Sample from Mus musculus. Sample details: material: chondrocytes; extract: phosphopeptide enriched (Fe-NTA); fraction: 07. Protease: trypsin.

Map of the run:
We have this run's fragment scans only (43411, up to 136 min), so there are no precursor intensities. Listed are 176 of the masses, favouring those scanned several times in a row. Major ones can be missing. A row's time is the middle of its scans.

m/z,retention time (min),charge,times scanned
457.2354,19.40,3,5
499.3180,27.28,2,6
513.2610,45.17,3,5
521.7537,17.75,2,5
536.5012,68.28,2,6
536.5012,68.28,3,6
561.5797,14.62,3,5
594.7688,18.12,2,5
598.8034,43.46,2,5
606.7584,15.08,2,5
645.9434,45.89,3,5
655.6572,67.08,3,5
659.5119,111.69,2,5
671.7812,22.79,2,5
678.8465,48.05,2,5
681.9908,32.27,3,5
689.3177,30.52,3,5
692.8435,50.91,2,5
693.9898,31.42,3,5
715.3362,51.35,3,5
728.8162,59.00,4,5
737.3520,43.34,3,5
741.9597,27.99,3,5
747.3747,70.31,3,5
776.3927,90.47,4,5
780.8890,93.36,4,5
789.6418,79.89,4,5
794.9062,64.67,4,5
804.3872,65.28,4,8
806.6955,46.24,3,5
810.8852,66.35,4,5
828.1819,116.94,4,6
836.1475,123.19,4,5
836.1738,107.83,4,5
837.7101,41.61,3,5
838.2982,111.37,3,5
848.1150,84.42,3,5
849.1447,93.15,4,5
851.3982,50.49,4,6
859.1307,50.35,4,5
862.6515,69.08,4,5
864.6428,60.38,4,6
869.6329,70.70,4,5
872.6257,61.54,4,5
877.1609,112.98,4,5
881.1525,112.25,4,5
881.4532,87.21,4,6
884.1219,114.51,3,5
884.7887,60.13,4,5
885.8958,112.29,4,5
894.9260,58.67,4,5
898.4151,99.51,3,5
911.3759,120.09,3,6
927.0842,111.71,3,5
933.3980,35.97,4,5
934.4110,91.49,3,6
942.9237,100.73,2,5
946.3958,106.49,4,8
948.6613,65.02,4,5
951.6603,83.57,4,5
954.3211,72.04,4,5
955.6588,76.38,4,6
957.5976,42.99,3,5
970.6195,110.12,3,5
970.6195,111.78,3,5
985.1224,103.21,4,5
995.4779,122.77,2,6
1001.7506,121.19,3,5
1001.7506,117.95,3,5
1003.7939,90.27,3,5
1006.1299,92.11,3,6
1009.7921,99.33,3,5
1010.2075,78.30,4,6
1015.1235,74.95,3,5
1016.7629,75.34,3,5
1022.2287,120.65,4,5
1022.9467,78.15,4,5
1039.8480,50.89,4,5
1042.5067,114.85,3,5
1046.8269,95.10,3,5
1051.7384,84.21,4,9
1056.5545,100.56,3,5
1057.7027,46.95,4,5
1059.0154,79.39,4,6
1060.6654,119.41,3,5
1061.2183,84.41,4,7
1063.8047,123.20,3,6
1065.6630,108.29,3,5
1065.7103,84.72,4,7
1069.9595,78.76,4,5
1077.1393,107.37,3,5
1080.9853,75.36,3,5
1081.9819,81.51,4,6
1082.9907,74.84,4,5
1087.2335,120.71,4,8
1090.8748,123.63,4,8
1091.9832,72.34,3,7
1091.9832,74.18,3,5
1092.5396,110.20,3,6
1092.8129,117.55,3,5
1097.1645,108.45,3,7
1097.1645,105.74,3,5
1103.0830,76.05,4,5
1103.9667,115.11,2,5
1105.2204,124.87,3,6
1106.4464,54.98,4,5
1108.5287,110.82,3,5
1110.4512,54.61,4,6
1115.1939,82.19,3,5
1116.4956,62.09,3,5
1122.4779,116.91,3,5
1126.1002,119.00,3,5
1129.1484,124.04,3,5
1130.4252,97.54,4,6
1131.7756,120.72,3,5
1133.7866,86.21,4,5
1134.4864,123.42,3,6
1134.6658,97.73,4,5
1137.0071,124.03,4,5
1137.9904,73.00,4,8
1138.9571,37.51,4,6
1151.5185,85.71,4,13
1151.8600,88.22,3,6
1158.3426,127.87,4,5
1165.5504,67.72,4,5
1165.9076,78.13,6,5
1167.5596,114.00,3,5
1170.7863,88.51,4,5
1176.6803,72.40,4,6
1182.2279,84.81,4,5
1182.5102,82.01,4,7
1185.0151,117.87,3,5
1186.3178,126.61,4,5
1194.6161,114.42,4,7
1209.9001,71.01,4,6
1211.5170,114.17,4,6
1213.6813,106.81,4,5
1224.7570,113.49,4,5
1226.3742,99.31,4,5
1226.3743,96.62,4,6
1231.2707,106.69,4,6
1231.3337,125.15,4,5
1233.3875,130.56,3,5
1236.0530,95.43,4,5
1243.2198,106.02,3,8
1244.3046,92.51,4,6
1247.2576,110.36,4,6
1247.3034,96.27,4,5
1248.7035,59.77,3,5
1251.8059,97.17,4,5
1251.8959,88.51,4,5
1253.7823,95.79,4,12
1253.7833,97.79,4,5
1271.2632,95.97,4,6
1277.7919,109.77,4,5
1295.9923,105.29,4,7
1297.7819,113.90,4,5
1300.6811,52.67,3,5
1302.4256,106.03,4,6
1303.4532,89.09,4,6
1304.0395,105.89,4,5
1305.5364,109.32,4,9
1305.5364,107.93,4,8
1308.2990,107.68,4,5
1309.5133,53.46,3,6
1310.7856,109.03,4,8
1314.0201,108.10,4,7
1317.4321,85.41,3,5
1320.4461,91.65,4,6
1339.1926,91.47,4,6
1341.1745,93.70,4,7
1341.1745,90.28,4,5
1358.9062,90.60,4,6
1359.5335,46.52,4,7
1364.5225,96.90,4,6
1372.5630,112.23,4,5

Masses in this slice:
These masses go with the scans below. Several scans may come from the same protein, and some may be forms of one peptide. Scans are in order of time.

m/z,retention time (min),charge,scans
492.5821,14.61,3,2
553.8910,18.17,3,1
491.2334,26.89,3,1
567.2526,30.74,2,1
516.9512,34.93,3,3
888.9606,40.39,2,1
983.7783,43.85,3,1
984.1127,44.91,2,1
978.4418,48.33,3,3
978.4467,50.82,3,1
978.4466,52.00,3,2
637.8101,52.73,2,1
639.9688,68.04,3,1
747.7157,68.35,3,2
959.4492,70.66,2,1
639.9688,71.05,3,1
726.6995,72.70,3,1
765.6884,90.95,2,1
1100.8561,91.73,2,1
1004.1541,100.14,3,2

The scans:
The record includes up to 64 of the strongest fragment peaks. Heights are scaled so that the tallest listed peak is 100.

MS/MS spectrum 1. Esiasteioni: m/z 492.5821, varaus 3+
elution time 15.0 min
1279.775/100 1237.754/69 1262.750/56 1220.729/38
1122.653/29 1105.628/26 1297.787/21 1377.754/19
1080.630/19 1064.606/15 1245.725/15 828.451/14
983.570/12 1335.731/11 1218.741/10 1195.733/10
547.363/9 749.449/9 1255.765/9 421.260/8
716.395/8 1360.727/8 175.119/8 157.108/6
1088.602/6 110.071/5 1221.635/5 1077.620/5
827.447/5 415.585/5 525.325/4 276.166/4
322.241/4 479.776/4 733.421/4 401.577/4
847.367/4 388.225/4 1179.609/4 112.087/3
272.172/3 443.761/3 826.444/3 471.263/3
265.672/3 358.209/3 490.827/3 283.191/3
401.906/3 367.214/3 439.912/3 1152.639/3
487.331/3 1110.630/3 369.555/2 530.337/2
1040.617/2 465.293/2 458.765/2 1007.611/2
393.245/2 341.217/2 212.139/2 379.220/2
Identified fragments:
112.087	Imm-R-17
157.108	y1-18
175.119	y1
265.672	b2-98(2+)
272.172	y2
341.217	y5(2+)
525.325	y4
530.337	b2-98
Proposed peptides:
1. (tmtpro)-S(ph)RS(ph)RPRPR [strong]
From: Serine/Arginine-related protein 53 (Rsrc1, Q9DBU6)

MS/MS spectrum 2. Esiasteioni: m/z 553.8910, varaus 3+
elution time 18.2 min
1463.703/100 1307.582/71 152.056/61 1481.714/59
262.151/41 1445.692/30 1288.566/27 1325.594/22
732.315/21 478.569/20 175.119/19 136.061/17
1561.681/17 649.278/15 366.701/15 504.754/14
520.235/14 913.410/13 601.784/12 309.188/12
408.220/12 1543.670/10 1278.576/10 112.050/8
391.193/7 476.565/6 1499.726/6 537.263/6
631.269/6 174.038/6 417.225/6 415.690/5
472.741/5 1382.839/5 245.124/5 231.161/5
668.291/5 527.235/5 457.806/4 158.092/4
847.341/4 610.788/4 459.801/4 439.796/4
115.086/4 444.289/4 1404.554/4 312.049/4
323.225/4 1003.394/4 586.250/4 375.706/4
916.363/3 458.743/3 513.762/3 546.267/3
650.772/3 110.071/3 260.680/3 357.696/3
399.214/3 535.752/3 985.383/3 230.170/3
Identified fragments:
158.092	y1-17
175.119	y1
231.161	b1(2+)
245.124	y2-17
262.151	y2
309.188	b3-98(2+)
366.701	b4-98(2+)
391.193	y3
415.690	b4(2+)
520.235	y4
586.250	b7-98(2+)
631.269	y5-18
649.278	y5
650.772	b8-98(2+)
732.315	y6-98
847.341	y7-98
913.410	b5-98
Proposed peptides:
1. (tmtpro)-RSS(ph)DT(ph)EEESR [moderate]
2. (tmtpro)-RS(ph)SDT(ph)EEESR [very weak]
The site of the modification is ambiguous.
From: Serine/Arginine-related protein 53 (Rsrc1, Q9DBU6)

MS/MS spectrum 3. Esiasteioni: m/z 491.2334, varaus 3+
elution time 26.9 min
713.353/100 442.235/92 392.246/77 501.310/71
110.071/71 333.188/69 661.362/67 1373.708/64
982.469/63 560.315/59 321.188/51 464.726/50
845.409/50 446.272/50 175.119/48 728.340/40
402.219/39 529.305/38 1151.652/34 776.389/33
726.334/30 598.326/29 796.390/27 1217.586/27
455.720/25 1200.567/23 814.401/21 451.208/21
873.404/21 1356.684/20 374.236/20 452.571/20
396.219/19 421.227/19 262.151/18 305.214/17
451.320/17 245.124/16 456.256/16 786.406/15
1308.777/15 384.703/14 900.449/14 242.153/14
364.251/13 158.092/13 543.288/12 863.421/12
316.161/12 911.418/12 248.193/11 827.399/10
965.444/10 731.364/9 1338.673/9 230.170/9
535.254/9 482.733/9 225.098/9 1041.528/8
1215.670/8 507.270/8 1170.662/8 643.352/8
Identified fragments:
110.071	Imm-H
158.092	y1-17
175.119	y1
245.124	y2-17
262.151	y2
305.214	cleaved tag
316.161	y3-17
333.188	y3
364.251	a1
392.246	b1
446.272	y4
464.726	b6-98(2+)
501.310	a2
529.305	b2
543.288	y5-17
560.315	y5
598.326	b3-98
643.352	y6-18
661.362	y6
713.353	b4-98
776.389	y7
814.401	b5-98
845.409	y8-98
982.469	y9-98
1041.528	b7-98
Proposed peptides:
1. (tmtpro)-SHS(ph)DTNIASR [very strong]
From: Run domain Beclin-1-interacting and cysteine-rich domain-containing protein (Rubcn, Q80U62)

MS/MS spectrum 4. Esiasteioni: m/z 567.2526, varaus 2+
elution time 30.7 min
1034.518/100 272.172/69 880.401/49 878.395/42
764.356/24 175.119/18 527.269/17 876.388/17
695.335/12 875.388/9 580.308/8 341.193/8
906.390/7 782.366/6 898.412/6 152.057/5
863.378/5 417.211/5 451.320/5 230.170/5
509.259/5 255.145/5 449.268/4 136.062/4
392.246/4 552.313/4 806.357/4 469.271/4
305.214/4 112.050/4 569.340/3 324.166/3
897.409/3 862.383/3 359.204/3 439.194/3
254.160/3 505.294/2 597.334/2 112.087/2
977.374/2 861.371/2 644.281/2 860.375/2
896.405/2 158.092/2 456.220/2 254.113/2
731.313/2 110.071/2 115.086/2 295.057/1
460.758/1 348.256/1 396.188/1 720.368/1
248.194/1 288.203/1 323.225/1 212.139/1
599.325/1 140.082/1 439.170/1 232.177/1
Identified fragments:
112.087	Imm-R-17
158.092	y1-17
175.119	y1
254.160	y2-18
255.145	y2-17
272.172	y2
305.214	cleaved tag
341.193	y3-98
392.246	b1
439.170	y3
449.268	b2
456.220	y4-98
552.313	a3
580.308	b3
644.281	y6-98
695.335	b4
764.356	b5-98
Proposed peptides:
1. (tmtpro)-SGMDS(ph)PR [very strong]
From: WAS/WASL-interacting protein family member 1 (Wipf1, Q8K1I7)

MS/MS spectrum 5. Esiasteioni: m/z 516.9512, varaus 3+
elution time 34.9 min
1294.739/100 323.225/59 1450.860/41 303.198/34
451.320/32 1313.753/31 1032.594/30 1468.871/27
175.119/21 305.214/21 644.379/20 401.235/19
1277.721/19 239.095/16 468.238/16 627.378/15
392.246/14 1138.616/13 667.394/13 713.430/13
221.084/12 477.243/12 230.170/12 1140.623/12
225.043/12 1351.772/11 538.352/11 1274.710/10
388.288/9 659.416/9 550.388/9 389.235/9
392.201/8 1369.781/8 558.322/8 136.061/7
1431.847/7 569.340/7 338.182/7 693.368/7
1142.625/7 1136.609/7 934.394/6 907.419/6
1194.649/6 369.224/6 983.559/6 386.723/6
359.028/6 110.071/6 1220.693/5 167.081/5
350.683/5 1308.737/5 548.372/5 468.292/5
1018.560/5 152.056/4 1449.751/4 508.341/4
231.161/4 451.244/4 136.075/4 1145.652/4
Identified fragments:
231.161	b1(2+)
305.214	cleaved tag
386.723	b4-98(2+)
451.244	b5-98(2+)
451.320	y1
550.388	y2
558.322	b2-17
644.379	b3-98
Proposed peptides:
1. (tmtpro)-RNS(ph)QEVK(tmtpro) [strong]
From: Apolipoprotein B receptor (Apobr, Q8VBT6)

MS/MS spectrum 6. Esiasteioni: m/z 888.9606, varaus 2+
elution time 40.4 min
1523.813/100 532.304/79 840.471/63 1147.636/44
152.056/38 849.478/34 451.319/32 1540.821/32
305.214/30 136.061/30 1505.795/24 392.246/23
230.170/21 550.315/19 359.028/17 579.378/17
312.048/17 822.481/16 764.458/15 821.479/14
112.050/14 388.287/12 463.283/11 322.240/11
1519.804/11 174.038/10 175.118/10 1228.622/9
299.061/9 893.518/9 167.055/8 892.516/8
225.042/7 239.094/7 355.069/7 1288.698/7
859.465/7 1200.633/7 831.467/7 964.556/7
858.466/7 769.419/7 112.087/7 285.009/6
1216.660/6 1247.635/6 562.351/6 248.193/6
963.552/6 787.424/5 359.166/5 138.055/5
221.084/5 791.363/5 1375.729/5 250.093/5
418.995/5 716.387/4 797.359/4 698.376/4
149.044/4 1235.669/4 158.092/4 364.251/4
Identified fragments:
305.214	cleaved tag
364.251	a1
392.246	b1
451.319	y1
463.283	b2
532.304	b3-98
562.351	y2-17
579.378	y2
716.387	b5-98
764.458	y4
787.424	b6-98
821.479	y5
858.466	b7-98
859.465	b7-98 M+1
892.516	y6
893.518	y6 M+1
963.552	y7
964.556	y7 M+1
1147.636	y9
1216.660	y10-98
1228.622	b11-98
Proposed peptides:
1. (tmtpro)-SAS(ph)PSAAGGQQK(tmtpro) [moderate]
2. (tmtpro)-SASPS(ph)AAGGQQK(tmtpro) [very weak]
The site of the modification is ambiguous.
From: Zinc finger protein 800 (Znf800, Q0VEE6)

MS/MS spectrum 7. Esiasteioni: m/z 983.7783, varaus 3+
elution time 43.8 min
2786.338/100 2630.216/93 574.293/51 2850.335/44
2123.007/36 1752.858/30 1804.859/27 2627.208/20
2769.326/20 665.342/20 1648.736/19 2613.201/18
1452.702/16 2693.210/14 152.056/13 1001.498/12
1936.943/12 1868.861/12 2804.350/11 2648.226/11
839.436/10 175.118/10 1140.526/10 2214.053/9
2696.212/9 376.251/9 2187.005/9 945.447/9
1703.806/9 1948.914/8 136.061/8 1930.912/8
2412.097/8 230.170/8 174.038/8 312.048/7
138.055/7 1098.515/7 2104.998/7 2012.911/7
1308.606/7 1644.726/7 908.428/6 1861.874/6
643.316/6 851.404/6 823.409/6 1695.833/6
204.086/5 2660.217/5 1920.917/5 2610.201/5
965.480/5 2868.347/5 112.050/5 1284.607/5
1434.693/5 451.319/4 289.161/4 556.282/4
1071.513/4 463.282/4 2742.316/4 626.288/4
Identified fragments:
175.118	y1
289.161	y2
376.251	b1
463.282	b2
556.282	y5-18
574.293	y5
643.316	y6-98
665.342	b4
823.409	a6
839.436	y8-98
851.404	b6
908.428	b7
1098.515	y11-98
1284.607	y13-98
1452.702	y15-98
1695.833	y17-98
1804.859	b16-64
1861.874	b17-64
1868.861	b16
1948.914	b18-64
2012.911	b18
2187.005	y22-98
Proposed peptides:
1. (tmtpro)-ASSDGEGTM(ox)SRPASVDGSPVS(ph)PSTNR [very strong]
From: Insulin receptor substrate 1 (Irs1, P35569)

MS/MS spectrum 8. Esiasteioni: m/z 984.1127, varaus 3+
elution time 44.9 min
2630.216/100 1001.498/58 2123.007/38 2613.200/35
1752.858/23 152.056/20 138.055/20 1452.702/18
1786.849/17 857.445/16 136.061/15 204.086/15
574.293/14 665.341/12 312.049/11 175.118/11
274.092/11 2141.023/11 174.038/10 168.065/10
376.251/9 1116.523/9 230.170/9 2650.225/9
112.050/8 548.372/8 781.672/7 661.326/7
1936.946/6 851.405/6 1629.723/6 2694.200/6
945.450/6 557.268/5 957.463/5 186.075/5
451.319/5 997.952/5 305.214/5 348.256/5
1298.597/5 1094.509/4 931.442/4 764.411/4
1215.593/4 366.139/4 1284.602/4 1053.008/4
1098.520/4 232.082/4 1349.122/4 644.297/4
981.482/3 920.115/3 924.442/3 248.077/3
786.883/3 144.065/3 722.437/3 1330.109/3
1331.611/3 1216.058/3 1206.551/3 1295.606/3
Identified fragments:
175.118	y1
305.214	cleaved tag
348.256	a1
376.251	b1
557.268	y5-17
574.293	y5
644.297	y6-17
661.326	y6
665.341	b4
851.405	b6
857.445	y8
997.952	b18-98(2+)
1001.498	y10
1098.520	y11-18
1116.523	y11
1215.593	y12
1452.702	y15-98
Proposed peptides:
1. (tmtpro)-ASSDGEGTM(ox)SRPAS(ph)VDGSPVSPSTNR at M+1 [strong]
From: Insulin receptor substrate 1 (Irs1, P35569)

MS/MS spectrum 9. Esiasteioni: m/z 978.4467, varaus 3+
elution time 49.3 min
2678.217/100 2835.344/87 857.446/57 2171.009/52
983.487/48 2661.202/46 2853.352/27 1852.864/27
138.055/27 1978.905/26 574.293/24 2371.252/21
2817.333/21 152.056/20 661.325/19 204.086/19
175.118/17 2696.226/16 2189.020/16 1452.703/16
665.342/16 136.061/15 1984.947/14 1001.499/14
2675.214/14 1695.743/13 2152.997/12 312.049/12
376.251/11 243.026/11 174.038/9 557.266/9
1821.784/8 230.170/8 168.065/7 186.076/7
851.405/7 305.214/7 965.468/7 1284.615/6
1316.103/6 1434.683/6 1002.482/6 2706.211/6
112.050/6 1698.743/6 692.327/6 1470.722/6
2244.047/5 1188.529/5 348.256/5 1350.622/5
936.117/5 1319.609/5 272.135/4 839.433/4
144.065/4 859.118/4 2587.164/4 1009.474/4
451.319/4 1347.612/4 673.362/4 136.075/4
Against scan 7, the neutral mass is about 15.99 Da lighter. The peaks in common include scan 7's b1, b4, b6, y1 and y5. Moved by the same mass: that scan's b16 to 1852.864.
Identified fragments:
175.118	y1
272.135	y2-17
305.214	cleaved tag
348.256	a1
376.251	b1
557.266	y5-17
574.293	y5
661.325	y6
665.342	b4
692.327	b11(2+)
839.433	y8-18
851.405	b6
857.446	y8
983.487	y10-98
1009.474	b8
1284.615	y13-98
1452.703	y15-98
1852.864	b16
1978.905	b18-98
1984.947	y20-98
2171.009	y22-98
Proposed peptides:
1. (tmtpro)-ASSDGEGTMSRPASVDGS(ph)PVSPSTNR [strong]
From: Insulin receptor substrate 1 (Irs1, P35569)

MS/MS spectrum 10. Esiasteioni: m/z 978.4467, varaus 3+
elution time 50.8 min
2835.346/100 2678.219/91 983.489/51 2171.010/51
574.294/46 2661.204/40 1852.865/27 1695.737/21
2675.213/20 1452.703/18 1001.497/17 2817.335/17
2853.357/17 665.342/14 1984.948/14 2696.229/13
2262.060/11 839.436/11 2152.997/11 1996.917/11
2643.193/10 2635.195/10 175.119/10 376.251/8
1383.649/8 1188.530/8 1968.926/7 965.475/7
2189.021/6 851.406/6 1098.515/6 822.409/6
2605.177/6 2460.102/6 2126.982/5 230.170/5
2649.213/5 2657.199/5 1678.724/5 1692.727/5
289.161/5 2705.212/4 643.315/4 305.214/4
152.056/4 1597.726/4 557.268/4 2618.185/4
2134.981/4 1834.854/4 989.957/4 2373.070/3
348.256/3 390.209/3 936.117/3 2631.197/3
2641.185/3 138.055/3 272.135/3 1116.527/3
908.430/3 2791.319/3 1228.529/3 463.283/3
The same precursor as scan 9, but 2 min later. A modification may sit on another residue here, which would move the fragments between the two sites. Shared peaks include scan 9's b1, b4, b6, b16, y1 and y5.
Identified fragments:
175.119	y1
272.135	y2-17
289.161	y2
305.214	cleaved tag
348.256	a1
376.251	b1
390.209	y3
463.283	b2
557.268	y5-17
574.294	y5
643.315	y6-98
665.342	b4
839.436	y8-98
851.406	b6
908.430	b7
983.489	y10-98
989.957	b18-18(2+)
1098.515	y11-98
1383.649	b11
1452.703	y15-98
1834.854	b16-18
1852.865	b16
1968.926	a18
1984.948	y20-98
1996.917	b18
2171.010	y22-98
2262.060	b21-98
2373.070	y24-98
2460.102	y25-98
Proposed peptides:
1. (tmtpro)-ASSDGEGTMSRPASVDGSPVS(ph)PSTNR [strong]
From: Insulin receptor substrate 1 (Irs1, P35569)

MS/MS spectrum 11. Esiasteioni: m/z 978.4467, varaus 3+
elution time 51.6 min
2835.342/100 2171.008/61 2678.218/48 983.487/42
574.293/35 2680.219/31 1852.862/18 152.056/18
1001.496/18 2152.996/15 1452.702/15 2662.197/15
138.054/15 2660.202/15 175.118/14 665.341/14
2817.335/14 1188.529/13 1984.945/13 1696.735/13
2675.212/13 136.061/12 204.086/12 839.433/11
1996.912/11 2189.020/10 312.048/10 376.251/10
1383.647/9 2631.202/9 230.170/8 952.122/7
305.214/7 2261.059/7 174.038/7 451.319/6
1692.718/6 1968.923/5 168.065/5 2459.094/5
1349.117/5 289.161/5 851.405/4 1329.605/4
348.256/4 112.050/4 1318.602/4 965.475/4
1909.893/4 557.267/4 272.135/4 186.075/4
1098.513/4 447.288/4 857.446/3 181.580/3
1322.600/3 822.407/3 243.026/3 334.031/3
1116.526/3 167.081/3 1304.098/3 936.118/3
Same precursor as scan 9, but 2 min later. A modification may sit on another residue here, which would move the fragments between the two sites. Shared peaks include that scan's b1, b4, b6, b16, y1 and y5.
Identified fragments:
175.118	y1
272.135	y2-17
289.161	y2
305.214	cleaved tag
348.256	a1
376.251	b1
557.267	y5-17
574.293	y5
665.341	b4
839.433	y8-98
851.405	b6
983.487	y10-98
1098.513	y11-98
1383.647	b11
1452.702	y15-98
1852.862	b16
1909.893	b17
1968.923	a18
1984.945	y20-98
1996.912	b18
2171.008	y22-98
Proposed peptides:
1. (tmtpro)-ASSDGEGTMSRPASVDGSPVS(ph)PSTNR [moderate]
2. (tmtpro)-ASSDGEGTMSRPASVDGS(ph)PVSPSTNR [very weak]
The site of the modification is ambiguous.
From: Insulin receptor substrate 1 (Irs1, P35569)

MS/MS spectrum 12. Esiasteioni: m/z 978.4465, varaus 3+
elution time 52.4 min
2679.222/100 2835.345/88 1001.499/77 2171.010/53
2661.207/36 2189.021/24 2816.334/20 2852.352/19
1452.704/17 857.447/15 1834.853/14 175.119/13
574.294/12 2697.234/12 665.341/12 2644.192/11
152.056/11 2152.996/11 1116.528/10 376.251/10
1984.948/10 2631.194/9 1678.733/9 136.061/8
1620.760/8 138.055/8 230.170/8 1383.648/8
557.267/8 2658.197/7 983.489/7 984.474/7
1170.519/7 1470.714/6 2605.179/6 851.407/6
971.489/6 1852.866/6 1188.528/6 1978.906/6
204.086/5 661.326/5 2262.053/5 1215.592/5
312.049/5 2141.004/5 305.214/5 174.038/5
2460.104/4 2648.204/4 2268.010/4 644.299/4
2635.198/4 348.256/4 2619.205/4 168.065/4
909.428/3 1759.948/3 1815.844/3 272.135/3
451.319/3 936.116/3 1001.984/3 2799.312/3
Same precursor as scan 9, but 3 min later. A modification may sit on another residue here, which would move the fragments between the two sites. The peaks in common include scan 9's b1, b4, b6, y1, y5, y6 and y8.
Identified fragments:
175.119	y1
272.135	y2-17
305.214	cleaved tag
348.256	a1
376.251	b1
557.267	y5-17
574.294	y5
644.299	y6-17
661.326	y6
665.341	b4
851.407	b6
857.447	y8
983.489	y10-18
984.474	y10-17
1001.499	y10
1116.528	y11
1215.592	y12
1383.648	b11
1452.704	y15-98
1620.760	b14-98
1834.853	b16-98
1978.906	b18-98
1984.948	y20-98
2171.010	y22-98
2262.053	b21-98
2460.104	y25-98
Proposed peptides:
1. (tmtpro)-ASSDGEGTMSRPAS(ph)VDGSPVSPSTNR [moderate]
2. (tmtpro)-ASSDGEGT(ph)MSRPASVDGSPVSPSTNR [very weak]
The site of the modification is ambiguous.
From: Insulin receptor substrate 1 (Irs1, P35569)

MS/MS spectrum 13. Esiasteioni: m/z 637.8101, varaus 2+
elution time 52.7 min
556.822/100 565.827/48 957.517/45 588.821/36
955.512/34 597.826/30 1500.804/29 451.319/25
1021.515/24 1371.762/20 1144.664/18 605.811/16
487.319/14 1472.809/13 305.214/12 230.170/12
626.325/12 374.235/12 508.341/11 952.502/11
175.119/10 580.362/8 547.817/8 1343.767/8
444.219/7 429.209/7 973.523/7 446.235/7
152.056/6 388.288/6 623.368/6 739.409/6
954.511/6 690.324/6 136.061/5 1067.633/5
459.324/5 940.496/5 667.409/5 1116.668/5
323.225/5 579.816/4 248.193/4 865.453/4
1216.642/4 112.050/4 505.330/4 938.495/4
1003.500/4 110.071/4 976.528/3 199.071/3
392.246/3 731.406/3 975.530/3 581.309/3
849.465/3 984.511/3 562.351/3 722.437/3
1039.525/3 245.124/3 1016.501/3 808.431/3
Identified fragments:
175.119	y1
245.124	y2-17
305.214	cleaved tag
429.209	y4-17
444.219	a1
446.235	y4
487.319	b2-98
588.821	p-98(2+)
605.811	p-64(2+)
626.325	y6-64
690.324	y6
731.406	b4-98
739.409	y7-64
Proposed peptides:
1. (tmtpro)-S(ph)IPM(ox)PSSR [strong]
From: Insulin receptor substrate 1 (Irs1, P35569)

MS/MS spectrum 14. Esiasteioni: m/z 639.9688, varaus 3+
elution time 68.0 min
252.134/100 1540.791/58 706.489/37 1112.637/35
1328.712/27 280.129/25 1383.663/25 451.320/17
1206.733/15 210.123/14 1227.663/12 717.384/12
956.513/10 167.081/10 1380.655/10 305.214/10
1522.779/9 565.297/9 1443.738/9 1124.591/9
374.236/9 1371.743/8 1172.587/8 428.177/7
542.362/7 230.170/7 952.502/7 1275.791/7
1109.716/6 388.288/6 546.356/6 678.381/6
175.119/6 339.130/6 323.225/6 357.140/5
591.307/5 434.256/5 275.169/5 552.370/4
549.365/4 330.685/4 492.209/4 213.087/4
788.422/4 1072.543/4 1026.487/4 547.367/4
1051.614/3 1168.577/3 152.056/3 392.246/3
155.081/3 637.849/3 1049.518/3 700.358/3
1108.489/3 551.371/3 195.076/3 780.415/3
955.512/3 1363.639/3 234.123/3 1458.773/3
Identified fragments:
280.129	b3-98
305.214	cleaved tag
451.320	y1
492.209	b5-98
706.489	y3
1112.637	y7
1227.663	y8
1328.712	y9
1443.738	y10
1522.779	y11-18
1540.791	y11
Proposed peptides:
1. (ac)-AS(ph)PPDTDGFSDVRK(tmtpro) [very strong]
From: Insulin receptor substrate 1 (Irs1, P35569)

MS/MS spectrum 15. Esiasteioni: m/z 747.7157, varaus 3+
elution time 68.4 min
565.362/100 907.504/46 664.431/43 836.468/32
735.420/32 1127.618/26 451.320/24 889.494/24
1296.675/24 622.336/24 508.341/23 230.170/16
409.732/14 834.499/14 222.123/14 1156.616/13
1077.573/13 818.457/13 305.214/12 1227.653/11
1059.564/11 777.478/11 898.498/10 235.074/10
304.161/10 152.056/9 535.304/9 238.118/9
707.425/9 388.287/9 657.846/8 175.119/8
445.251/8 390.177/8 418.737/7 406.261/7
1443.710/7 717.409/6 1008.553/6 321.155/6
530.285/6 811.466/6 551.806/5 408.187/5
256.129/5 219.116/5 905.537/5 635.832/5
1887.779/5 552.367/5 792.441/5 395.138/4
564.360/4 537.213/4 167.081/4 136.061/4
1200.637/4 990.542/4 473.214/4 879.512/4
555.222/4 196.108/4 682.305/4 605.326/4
Identified fragments:
235.074	int. SM(ox)
238.118	int. PAS-18
256.129	int. PAS
305.214	cleaved tag
406.261	b1
451.320	y1
508.341	y2
535.304	b2
565.362	y3
622.336	b3
664.431	y4
707.425	a4
717.409	b4-18
735.420	b4
811.466	y5
818.457	b5-18
834.499	y6-64
836.468	b5
879.512	a6
889.494	b6-18
898.498	y6
905.537	y7-64
907.504	b6
990.542	b7-18
1008.553	b7
1077.573	b8-98
Proposed peptides:
1. (tmtpro)-TESITATS(ph)PASM(ox)VGGK(tmtpro) [very strong]
From: Insulin receptor substrate 1 (Irs1, P35569)

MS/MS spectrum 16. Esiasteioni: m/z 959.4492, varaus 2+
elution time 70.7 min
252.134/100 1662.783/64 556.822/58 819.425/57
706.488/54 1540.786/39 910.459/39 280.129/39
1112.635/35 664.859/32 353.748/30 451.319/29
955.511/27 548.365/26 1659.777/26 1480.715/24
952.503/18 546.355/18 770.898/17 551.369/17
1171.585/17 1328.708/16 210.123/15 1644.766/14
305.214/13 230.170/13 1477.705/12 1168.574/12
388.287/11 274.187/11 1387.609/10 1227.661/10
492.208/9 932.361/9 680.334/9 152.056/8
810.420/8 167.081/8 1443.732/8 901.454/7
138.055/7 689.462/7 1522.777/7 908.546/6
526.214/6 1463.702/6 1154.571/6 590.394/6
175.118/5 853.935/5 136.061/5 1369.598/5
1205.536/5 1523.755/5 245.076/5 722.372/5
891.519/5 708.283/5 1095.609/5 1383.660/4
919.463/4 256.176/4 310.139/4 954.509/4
Same neutral mass as scan 14, in a different charge state, but 3 min later. The peaks in common include scan 14's y1, y3, y7, y8, y9, y10 and y11.
Identified fragments:
256.176	int. VR
280.129	b3-98
305.214	cleaved tag
310.139	int. PPD
451.319	y1
492.208	b5-98
526.214	int. PPDTD
556.822	y7(2+)
590.394	y2-17
664.859	y9(2+)
689.462	y3-17
706.488	y3
708.283	b7-98
722.372	y10(2+)
770.898	y11(2+)
810.420	y12-18(2+)
819.425	y12(2+)
853.935	y13-98(2+)
891.519	y5-17
908.546	y5
910.459	p-98(2+)
1095.609	y7-17
1112.635	y7
1227.661	y8
1328.708	y9
1369.598	b13-98
1443.732	y10
1522.777	y11-18
1523.755	y11-17
1540.786	y11
Proposed peptides:
1. (ac)-AS(ph)PPDTDGFSDVRK(tmtpro) [very strong]
From: Insulin receptor substrate 1 (Irs1, P35569)

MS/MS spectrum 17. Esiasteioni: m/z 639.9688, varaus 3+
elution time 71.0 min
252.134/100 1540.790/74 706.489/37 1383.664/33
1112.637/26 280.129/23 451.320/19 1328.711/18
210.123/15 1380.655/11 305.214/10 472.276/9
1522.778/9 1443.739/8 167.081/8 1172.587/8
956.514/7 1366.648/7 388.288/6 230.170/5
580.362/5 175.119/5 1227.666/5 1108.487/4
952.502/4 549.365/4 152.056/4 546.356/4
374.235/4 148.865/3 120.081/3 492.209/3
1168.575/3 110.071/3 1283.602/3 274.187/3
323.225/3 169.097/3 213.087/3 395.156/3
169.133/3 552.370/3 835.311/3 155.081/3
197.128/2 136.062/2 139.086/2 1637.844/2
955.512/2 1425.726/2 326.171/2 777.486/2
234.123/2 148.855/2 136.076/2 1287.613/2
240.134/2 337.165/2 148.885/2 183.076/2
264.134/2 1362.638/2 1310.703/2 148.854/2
Same precursor as scan 14, but 3 min later. Shared peaks include scan 14's y1, y3, y7, y8, y9, y10 and y11.
Identified fragments:
120.081	Imm-F
183.076	b2-98
213.087	int. PD
280.129	b3-98
305.214	cleaved tag
451.320	y1
492.209	b5-98
706.489	y3
1112.637	y7
1227.666	y8
1310.703	y9-18
1328.711	y9
1425.726	y10-18
1443.739	y10
1522.778	y11-18
1540.790	y11
1637.844	y12
Proposed peptides:
1. (ac)-AS(ph)PPDTDGFSDVRK(tmtpro) [very strong]
From: Insulin receptor substrate 1 (Irs1, P35569)

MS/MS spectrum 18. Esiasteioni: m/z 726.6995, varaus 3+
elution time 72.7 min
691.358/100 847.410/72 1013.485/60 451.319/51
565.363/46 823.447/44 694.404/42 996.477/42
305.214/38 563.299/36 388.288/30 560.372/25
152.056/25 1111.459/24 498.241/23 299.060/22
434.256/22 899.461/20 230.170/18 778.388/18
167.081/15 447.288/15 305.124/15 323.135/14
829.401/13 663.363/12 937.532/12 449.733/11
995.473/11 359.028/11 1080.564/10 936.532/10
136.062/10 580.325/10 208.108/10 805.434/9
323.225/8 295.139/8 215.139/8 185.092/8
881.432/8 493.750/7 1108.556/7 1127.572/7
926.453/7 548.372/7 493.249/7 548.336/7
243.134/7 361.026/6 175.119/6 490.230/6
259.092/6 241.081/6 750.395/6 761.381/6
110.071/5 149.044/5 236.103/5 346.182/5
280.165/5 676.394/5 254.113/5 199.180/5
Identified fragments:
167.081	int. PS-18
185.092	int. PS
215.139	int. LE-28
241.081	int. EE-18
243.134	int. LE
259.092	int. EE
305.214	cleaved tag
434.256	b1
451.319	y1
548.336	y2-17
563.299	b2
565.363	y2
663.363	a3
676.394	y3-18
691.358	b3
694.404	y3
750.395	a4
778.388	b4
805.434	y4-18
823.447	y4
847.410	b5-98
936.532	y5
937.532	y5 M+1
1111.459	b7-18
Proposed peptides:
1. (tmtpro)-EEQSS(ph)PSLLEENK(tmtpro) [very strong]
From: AT-rich interactive domain-containing protein 4B (Arid4b, A2CG63)

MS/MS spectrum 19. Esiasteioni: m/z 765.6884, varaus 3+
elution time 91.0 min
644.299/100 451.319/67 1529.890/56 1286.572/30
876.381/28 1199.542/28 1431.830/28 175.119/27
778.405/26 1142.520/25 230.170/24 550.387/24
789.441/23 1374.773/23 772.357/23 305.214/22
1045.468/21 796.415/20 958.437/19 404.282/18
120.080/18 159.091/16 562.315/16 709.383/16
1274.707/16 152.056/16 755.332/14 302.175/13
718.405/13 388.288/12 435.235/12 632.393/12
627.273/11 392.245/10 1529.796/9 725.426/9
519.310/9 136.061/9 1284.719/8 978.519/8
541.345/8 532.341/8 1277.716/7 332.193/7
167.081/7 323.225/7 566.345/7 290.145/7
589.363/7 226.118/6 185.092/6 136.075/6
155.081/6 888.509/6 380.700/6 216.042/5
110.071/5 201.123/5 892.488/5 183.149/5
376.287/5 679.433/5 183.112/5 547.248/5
Identified fragments:
120.080	Imm-F
155.081	int. GP
159.091	Imm-W
167.081	int. PS-18
175.119	y1
183.112	int. SL-18
185.092	int. PS
201.123	int. SL
226.118	int. QP
290.145	y2
305.214	cleaved tag
392.245	b1
547.248	y4
562.315	b3-98
627.273	y5-17
644.299	y5
709.383	b4-98
755.332	y6-17
772.357	y6
796.415	b5-98
876.381	b5-18
958.437	y7
1045.468	y8
1142.520	y9
1199.542	y10
1286.572	y11
Proposed peptides:
1. (tmtpro)-STS(ph)FSLSGPSWQPQEDR at M+2 [weak]
2. (tmtpro)-ST(ph)SFSLSGPSWQPQEDR at M+2 [very weak]
The site of the modification is ambiguous.
From: Run domain Beclin-1-interacting and cysteine-rich domain-containing protein (Rubcn, Q80U62)

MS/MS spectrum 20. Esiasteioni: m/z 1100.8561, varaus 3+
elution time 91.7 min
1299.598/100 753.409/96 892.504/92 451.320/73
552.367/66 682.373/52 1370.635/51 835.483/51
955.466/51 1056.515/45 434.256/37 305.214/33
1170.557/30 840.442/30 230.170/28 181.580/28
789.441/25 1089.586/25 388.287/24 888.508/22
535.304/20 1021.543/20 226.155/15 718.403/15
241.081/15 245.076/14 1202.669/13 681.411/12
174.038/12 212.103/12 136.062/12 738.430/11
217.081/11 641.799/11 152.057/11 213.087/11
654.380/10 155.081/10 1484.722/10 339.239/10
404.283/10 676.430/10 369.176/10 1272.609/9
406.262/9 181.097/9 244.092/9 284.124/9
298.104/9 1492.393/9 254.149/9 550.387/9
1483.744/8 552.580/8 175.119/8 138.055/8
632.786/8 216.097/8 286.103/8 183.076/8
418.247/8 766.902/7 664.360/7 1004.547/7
Identified fragments:
155.081	int. GP
212.103	int. GPG
216.097	int. TN
217.081	int. DT
244.092	int. NE
245.076	int. DE
284.124	int. EGP
305.214	cleaved tag
406.262	a1
418.247	y5(2+)
434.256	b1
451.320	y1
535.304	b2
552.367	y2
654.380	a3
664.360	b3-18
681.411	y3
682.373	b3
738.430	y4
753.409	b4
835.483	y5
840.442	b5
892.504	y6
955.466	b6
1021.543	y7
1056.515	b7
1170.557	b8
1299.598	b9
1370.635	b10
Proposed peptides:
1. (tmtpro)-ETFASDTNEALAS(ph)LDEAQEGPGETK(tmtpro) at M+2 [very strong]
From: Phosphorylated adapter RNA export protein (Phax, Q9JJT9)

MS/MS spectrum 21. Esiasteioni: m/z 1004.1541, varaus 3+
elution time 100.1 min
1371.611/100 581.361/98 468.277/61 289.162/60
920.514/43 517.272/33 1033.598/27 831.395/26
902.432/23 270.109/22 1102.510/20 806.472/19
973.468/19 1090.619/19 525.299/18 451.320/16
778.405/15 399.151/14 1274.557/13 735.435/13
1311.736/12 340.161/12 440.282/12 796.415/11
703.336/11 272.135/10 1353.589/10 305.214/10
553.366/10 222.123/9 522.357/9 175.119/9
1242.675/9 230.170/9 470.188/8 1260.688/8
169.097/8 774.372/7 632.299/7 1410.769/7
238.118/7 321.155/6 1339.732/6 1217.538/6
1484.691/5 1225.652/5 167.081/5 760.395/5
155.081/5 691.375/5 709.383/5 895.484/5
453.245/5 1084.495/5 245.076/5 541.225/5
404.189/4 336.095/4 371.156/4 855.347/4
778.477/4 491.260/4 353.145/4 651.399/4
Identified fragments:
155.081	int. PG
169.097	int. PA
175.119	y1
245.076	int. DE
270.109	int. PGD
272.135	y2-17
289.162	y2
305.214	cleaved tag
336.095	int. S(ph)PA
340.161	int. PGAN
399.151	int. PGDE
404.189	y3
440.282	a1
453.245	int. PGANL
468.277	b1
470.188	int. PGDEA
517.272	y4
541.225	int. PGDEAA
553.366	a2
581.361	b2
632.299	y5
703.336	y6
735.435	b4
774.372	y7
778.477	a5
806.472	b5
831.395	y8
902.432	y9
920.514	b6
973.468	y10
1033.598	b7
1084.495	y11-18
1090.619	b8
1102.510	y11
1217.538	y12
1260.688	b10-98
1274.557	y13
1353.589	y14-18
1371.611	y14
1484.691	y15
Proposed peptides:
1. (tmtpro)-YIPGANLGTS(ph)PALPGDEAAGAADLDNR [strong]
2. (tmtpro)-YIPGANLGT(ph)SPALPGDEAAGAADLDNR [very weak]
The site of the modification is ambiguous.
From: Insulin receptor substrate 1 (Irs1, P35569)

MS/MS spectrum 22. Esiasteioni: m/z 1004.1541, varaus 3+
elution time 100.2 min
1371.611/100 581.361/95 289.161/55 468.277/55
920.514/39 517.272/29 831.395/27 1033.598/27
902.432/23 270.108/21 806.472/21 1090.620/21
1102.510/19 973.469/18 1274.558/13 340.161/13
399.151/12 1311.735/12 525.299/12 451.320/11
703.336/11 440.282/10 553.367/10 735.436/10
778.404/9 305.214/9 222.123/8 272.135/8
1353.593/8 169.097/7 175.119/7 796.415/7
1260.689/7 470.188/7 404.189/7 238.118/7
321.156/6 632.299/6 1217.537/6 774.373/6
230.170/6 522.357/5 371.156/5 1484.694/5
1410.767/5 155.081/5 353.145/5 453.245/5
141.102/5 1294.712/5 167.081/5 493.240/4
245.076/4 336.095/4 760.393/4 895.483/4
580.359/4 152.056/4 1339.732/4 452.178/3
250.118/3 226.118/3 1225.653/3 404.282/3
Same precursor as scan 21 and at about the same time. The peaks in common include scan 21's y8, y9, y10, y11, y12, y13, y14 and y15.
Identified fragments:
141.102	int. PA-28
155.081	int. PG
169.097	int. PA
175.119	y1
226.118	int. PGA
245.076	int. DE
270.108	int. PGD
272.135	y2-17
289.161	y2
305.214	cleaved tag
336.095	int. S(ph)PA
340.161	int. PGAN
399.151	int. PGDE
404.189	y3
440.282	a1
453.245	int. PGANL
468.277	b1
470.188	int. PGDEA
517.272	y4
553.367	a2
581.361	b2
632.299	y5
703.336	y6
735.436	b4
774.373	y7
806.472	b5
831.395	y8
902.432	y9
920.514	b6
973.469	y10
1033.598	b7
1090.620	b8
1102.510	y11
1217.537	y12
1260.689	b10-98
1274.558	y13
1353.593	y14-18
1371.611	y14
1484.694	y15
Proposed peptides:
1. (tmtpro)-YIPGANLGTS(ph)PALPGDEAAGAADLDNR [strong]
2. (tmtpro)-YIPGANLGT(ph)SPALPGDEAAGAADLDNR [very weak]
The site of the modification is ambiguous.
From: Insulin receptor substrate 1 (Irs1, P35569)

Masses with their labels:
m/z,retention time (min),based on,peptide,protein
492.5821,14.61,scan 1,(tmtpro)-S(ph)RS(ph)RPRPR,Rsrc1
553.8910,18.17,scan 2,(tmtpro)-RSS(ph)DT(ph)EEESR (site uncertain),Rsrc1
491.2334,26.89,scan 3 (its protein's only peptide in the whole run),(tmtpro)-SHS(ph)DTNIASR,Rubcn (rests on one peptide)
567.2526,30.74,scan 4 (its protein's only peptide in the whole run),(tmtpro)-SGMDS(ph)PR,Wipf1 (rests on one peptide)
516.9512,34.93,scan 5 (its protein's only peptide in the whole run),(tmtpro)-RNS(ph)QEVK(tmtpro),Apobr (rests on one peptide)
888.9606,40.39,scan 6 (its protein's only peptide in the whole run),(tmtpro)-SAS(ph)PSAAGGQQK(tmtpro) (site uncertain),Znf800 (rests on one peptide)
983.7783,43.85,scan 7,(tmtpro)-ASSDGEGTM(ox)SRPASVDGSPVS(ph)PSTNR,Irs1
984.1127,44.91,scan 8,(tmtpro)-ASSDGEGTM(ox)SRPAS(ph)VDGSPVSPSTNR at M+1,Irs1
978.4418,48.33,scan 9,(tmtpro)-ASSDGEGTMSRPASVDGS(ph)PVSPSTNR,Irs1
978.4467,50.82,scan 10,(tmtpro)-ASSDGEGTMSRPASVDGSPVS(ph)PSTNR,Irs1
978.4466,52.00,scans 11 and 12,(tmtpro)-ASSDGEGTMSRPAS(ph)VDGSPVSPSTNR (site uncertain),Irs1
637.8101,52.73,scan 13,(tmtpro)-S(ph)IPM(ox)PSSR,Irs1
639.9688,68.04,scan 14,(ac)-AS(ph)PPDTDGFSDVRK(tmtpro),Irs1
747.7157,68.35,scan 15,(tmtpro)-TESITATS(ph)PASM(ox)VGGK(tmtpro),Irs1
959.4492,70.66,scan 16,(ac)-AS(ph)PPDTDGFSDVRK(tmtpro),Irs1
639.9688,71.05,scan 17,(ac)-AS(ph)PPDTDGFSDVRK(tmtpro),Irs1
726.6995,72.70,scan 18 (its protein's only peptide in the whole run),(tmtpro)-EEQSS(ph)PSLLEENK(tmtpro),Arid4b (rests on one peptide)
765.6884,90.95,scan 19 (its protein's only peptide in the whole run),(tmtpro)-STS(ph)FSLSGPSWQPQEDR at M+2 (site uncertain),Rubcn (rests on one peptide)
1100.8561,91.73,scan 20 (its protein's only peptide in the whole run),(tmtpro)-ETFASDTNEALAS(ph)LDEAQEGPGETK(tmtpro) at M+2,Phax (rests on one peptide)
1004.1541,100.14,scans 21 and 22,(tmtpro)-YIPGANLGTS(ph)PALPGDEAAGAADLDNR (site uncertain),Irs1

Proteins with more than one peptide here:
- Scans 1 and 2: 2 peptides of Serine/Arginine-related protein 53 (Rsrc1, Q9DBU6). These scans cover residues 4-13 and 108-115 of its 334 residues.
- Scans 3 and 19: 2 peptides of Run domain Beclin-1-interacting and cysteine-rich domain-containing protein (Rubcn, Q80U62). These scans cover residues 248-264 and 410-419 of its 956 residues.
- Scans 7, 8, 9, 10, 11, 12, 13, 14, 15, 16, 17, 21 and 22: 5 peptides of Insulin receptor substrate 1 (Irs1, P35569). These scans cover residues 2-15, 300-315, 323-348, 369-376 and 489-515 of its 1233 residues.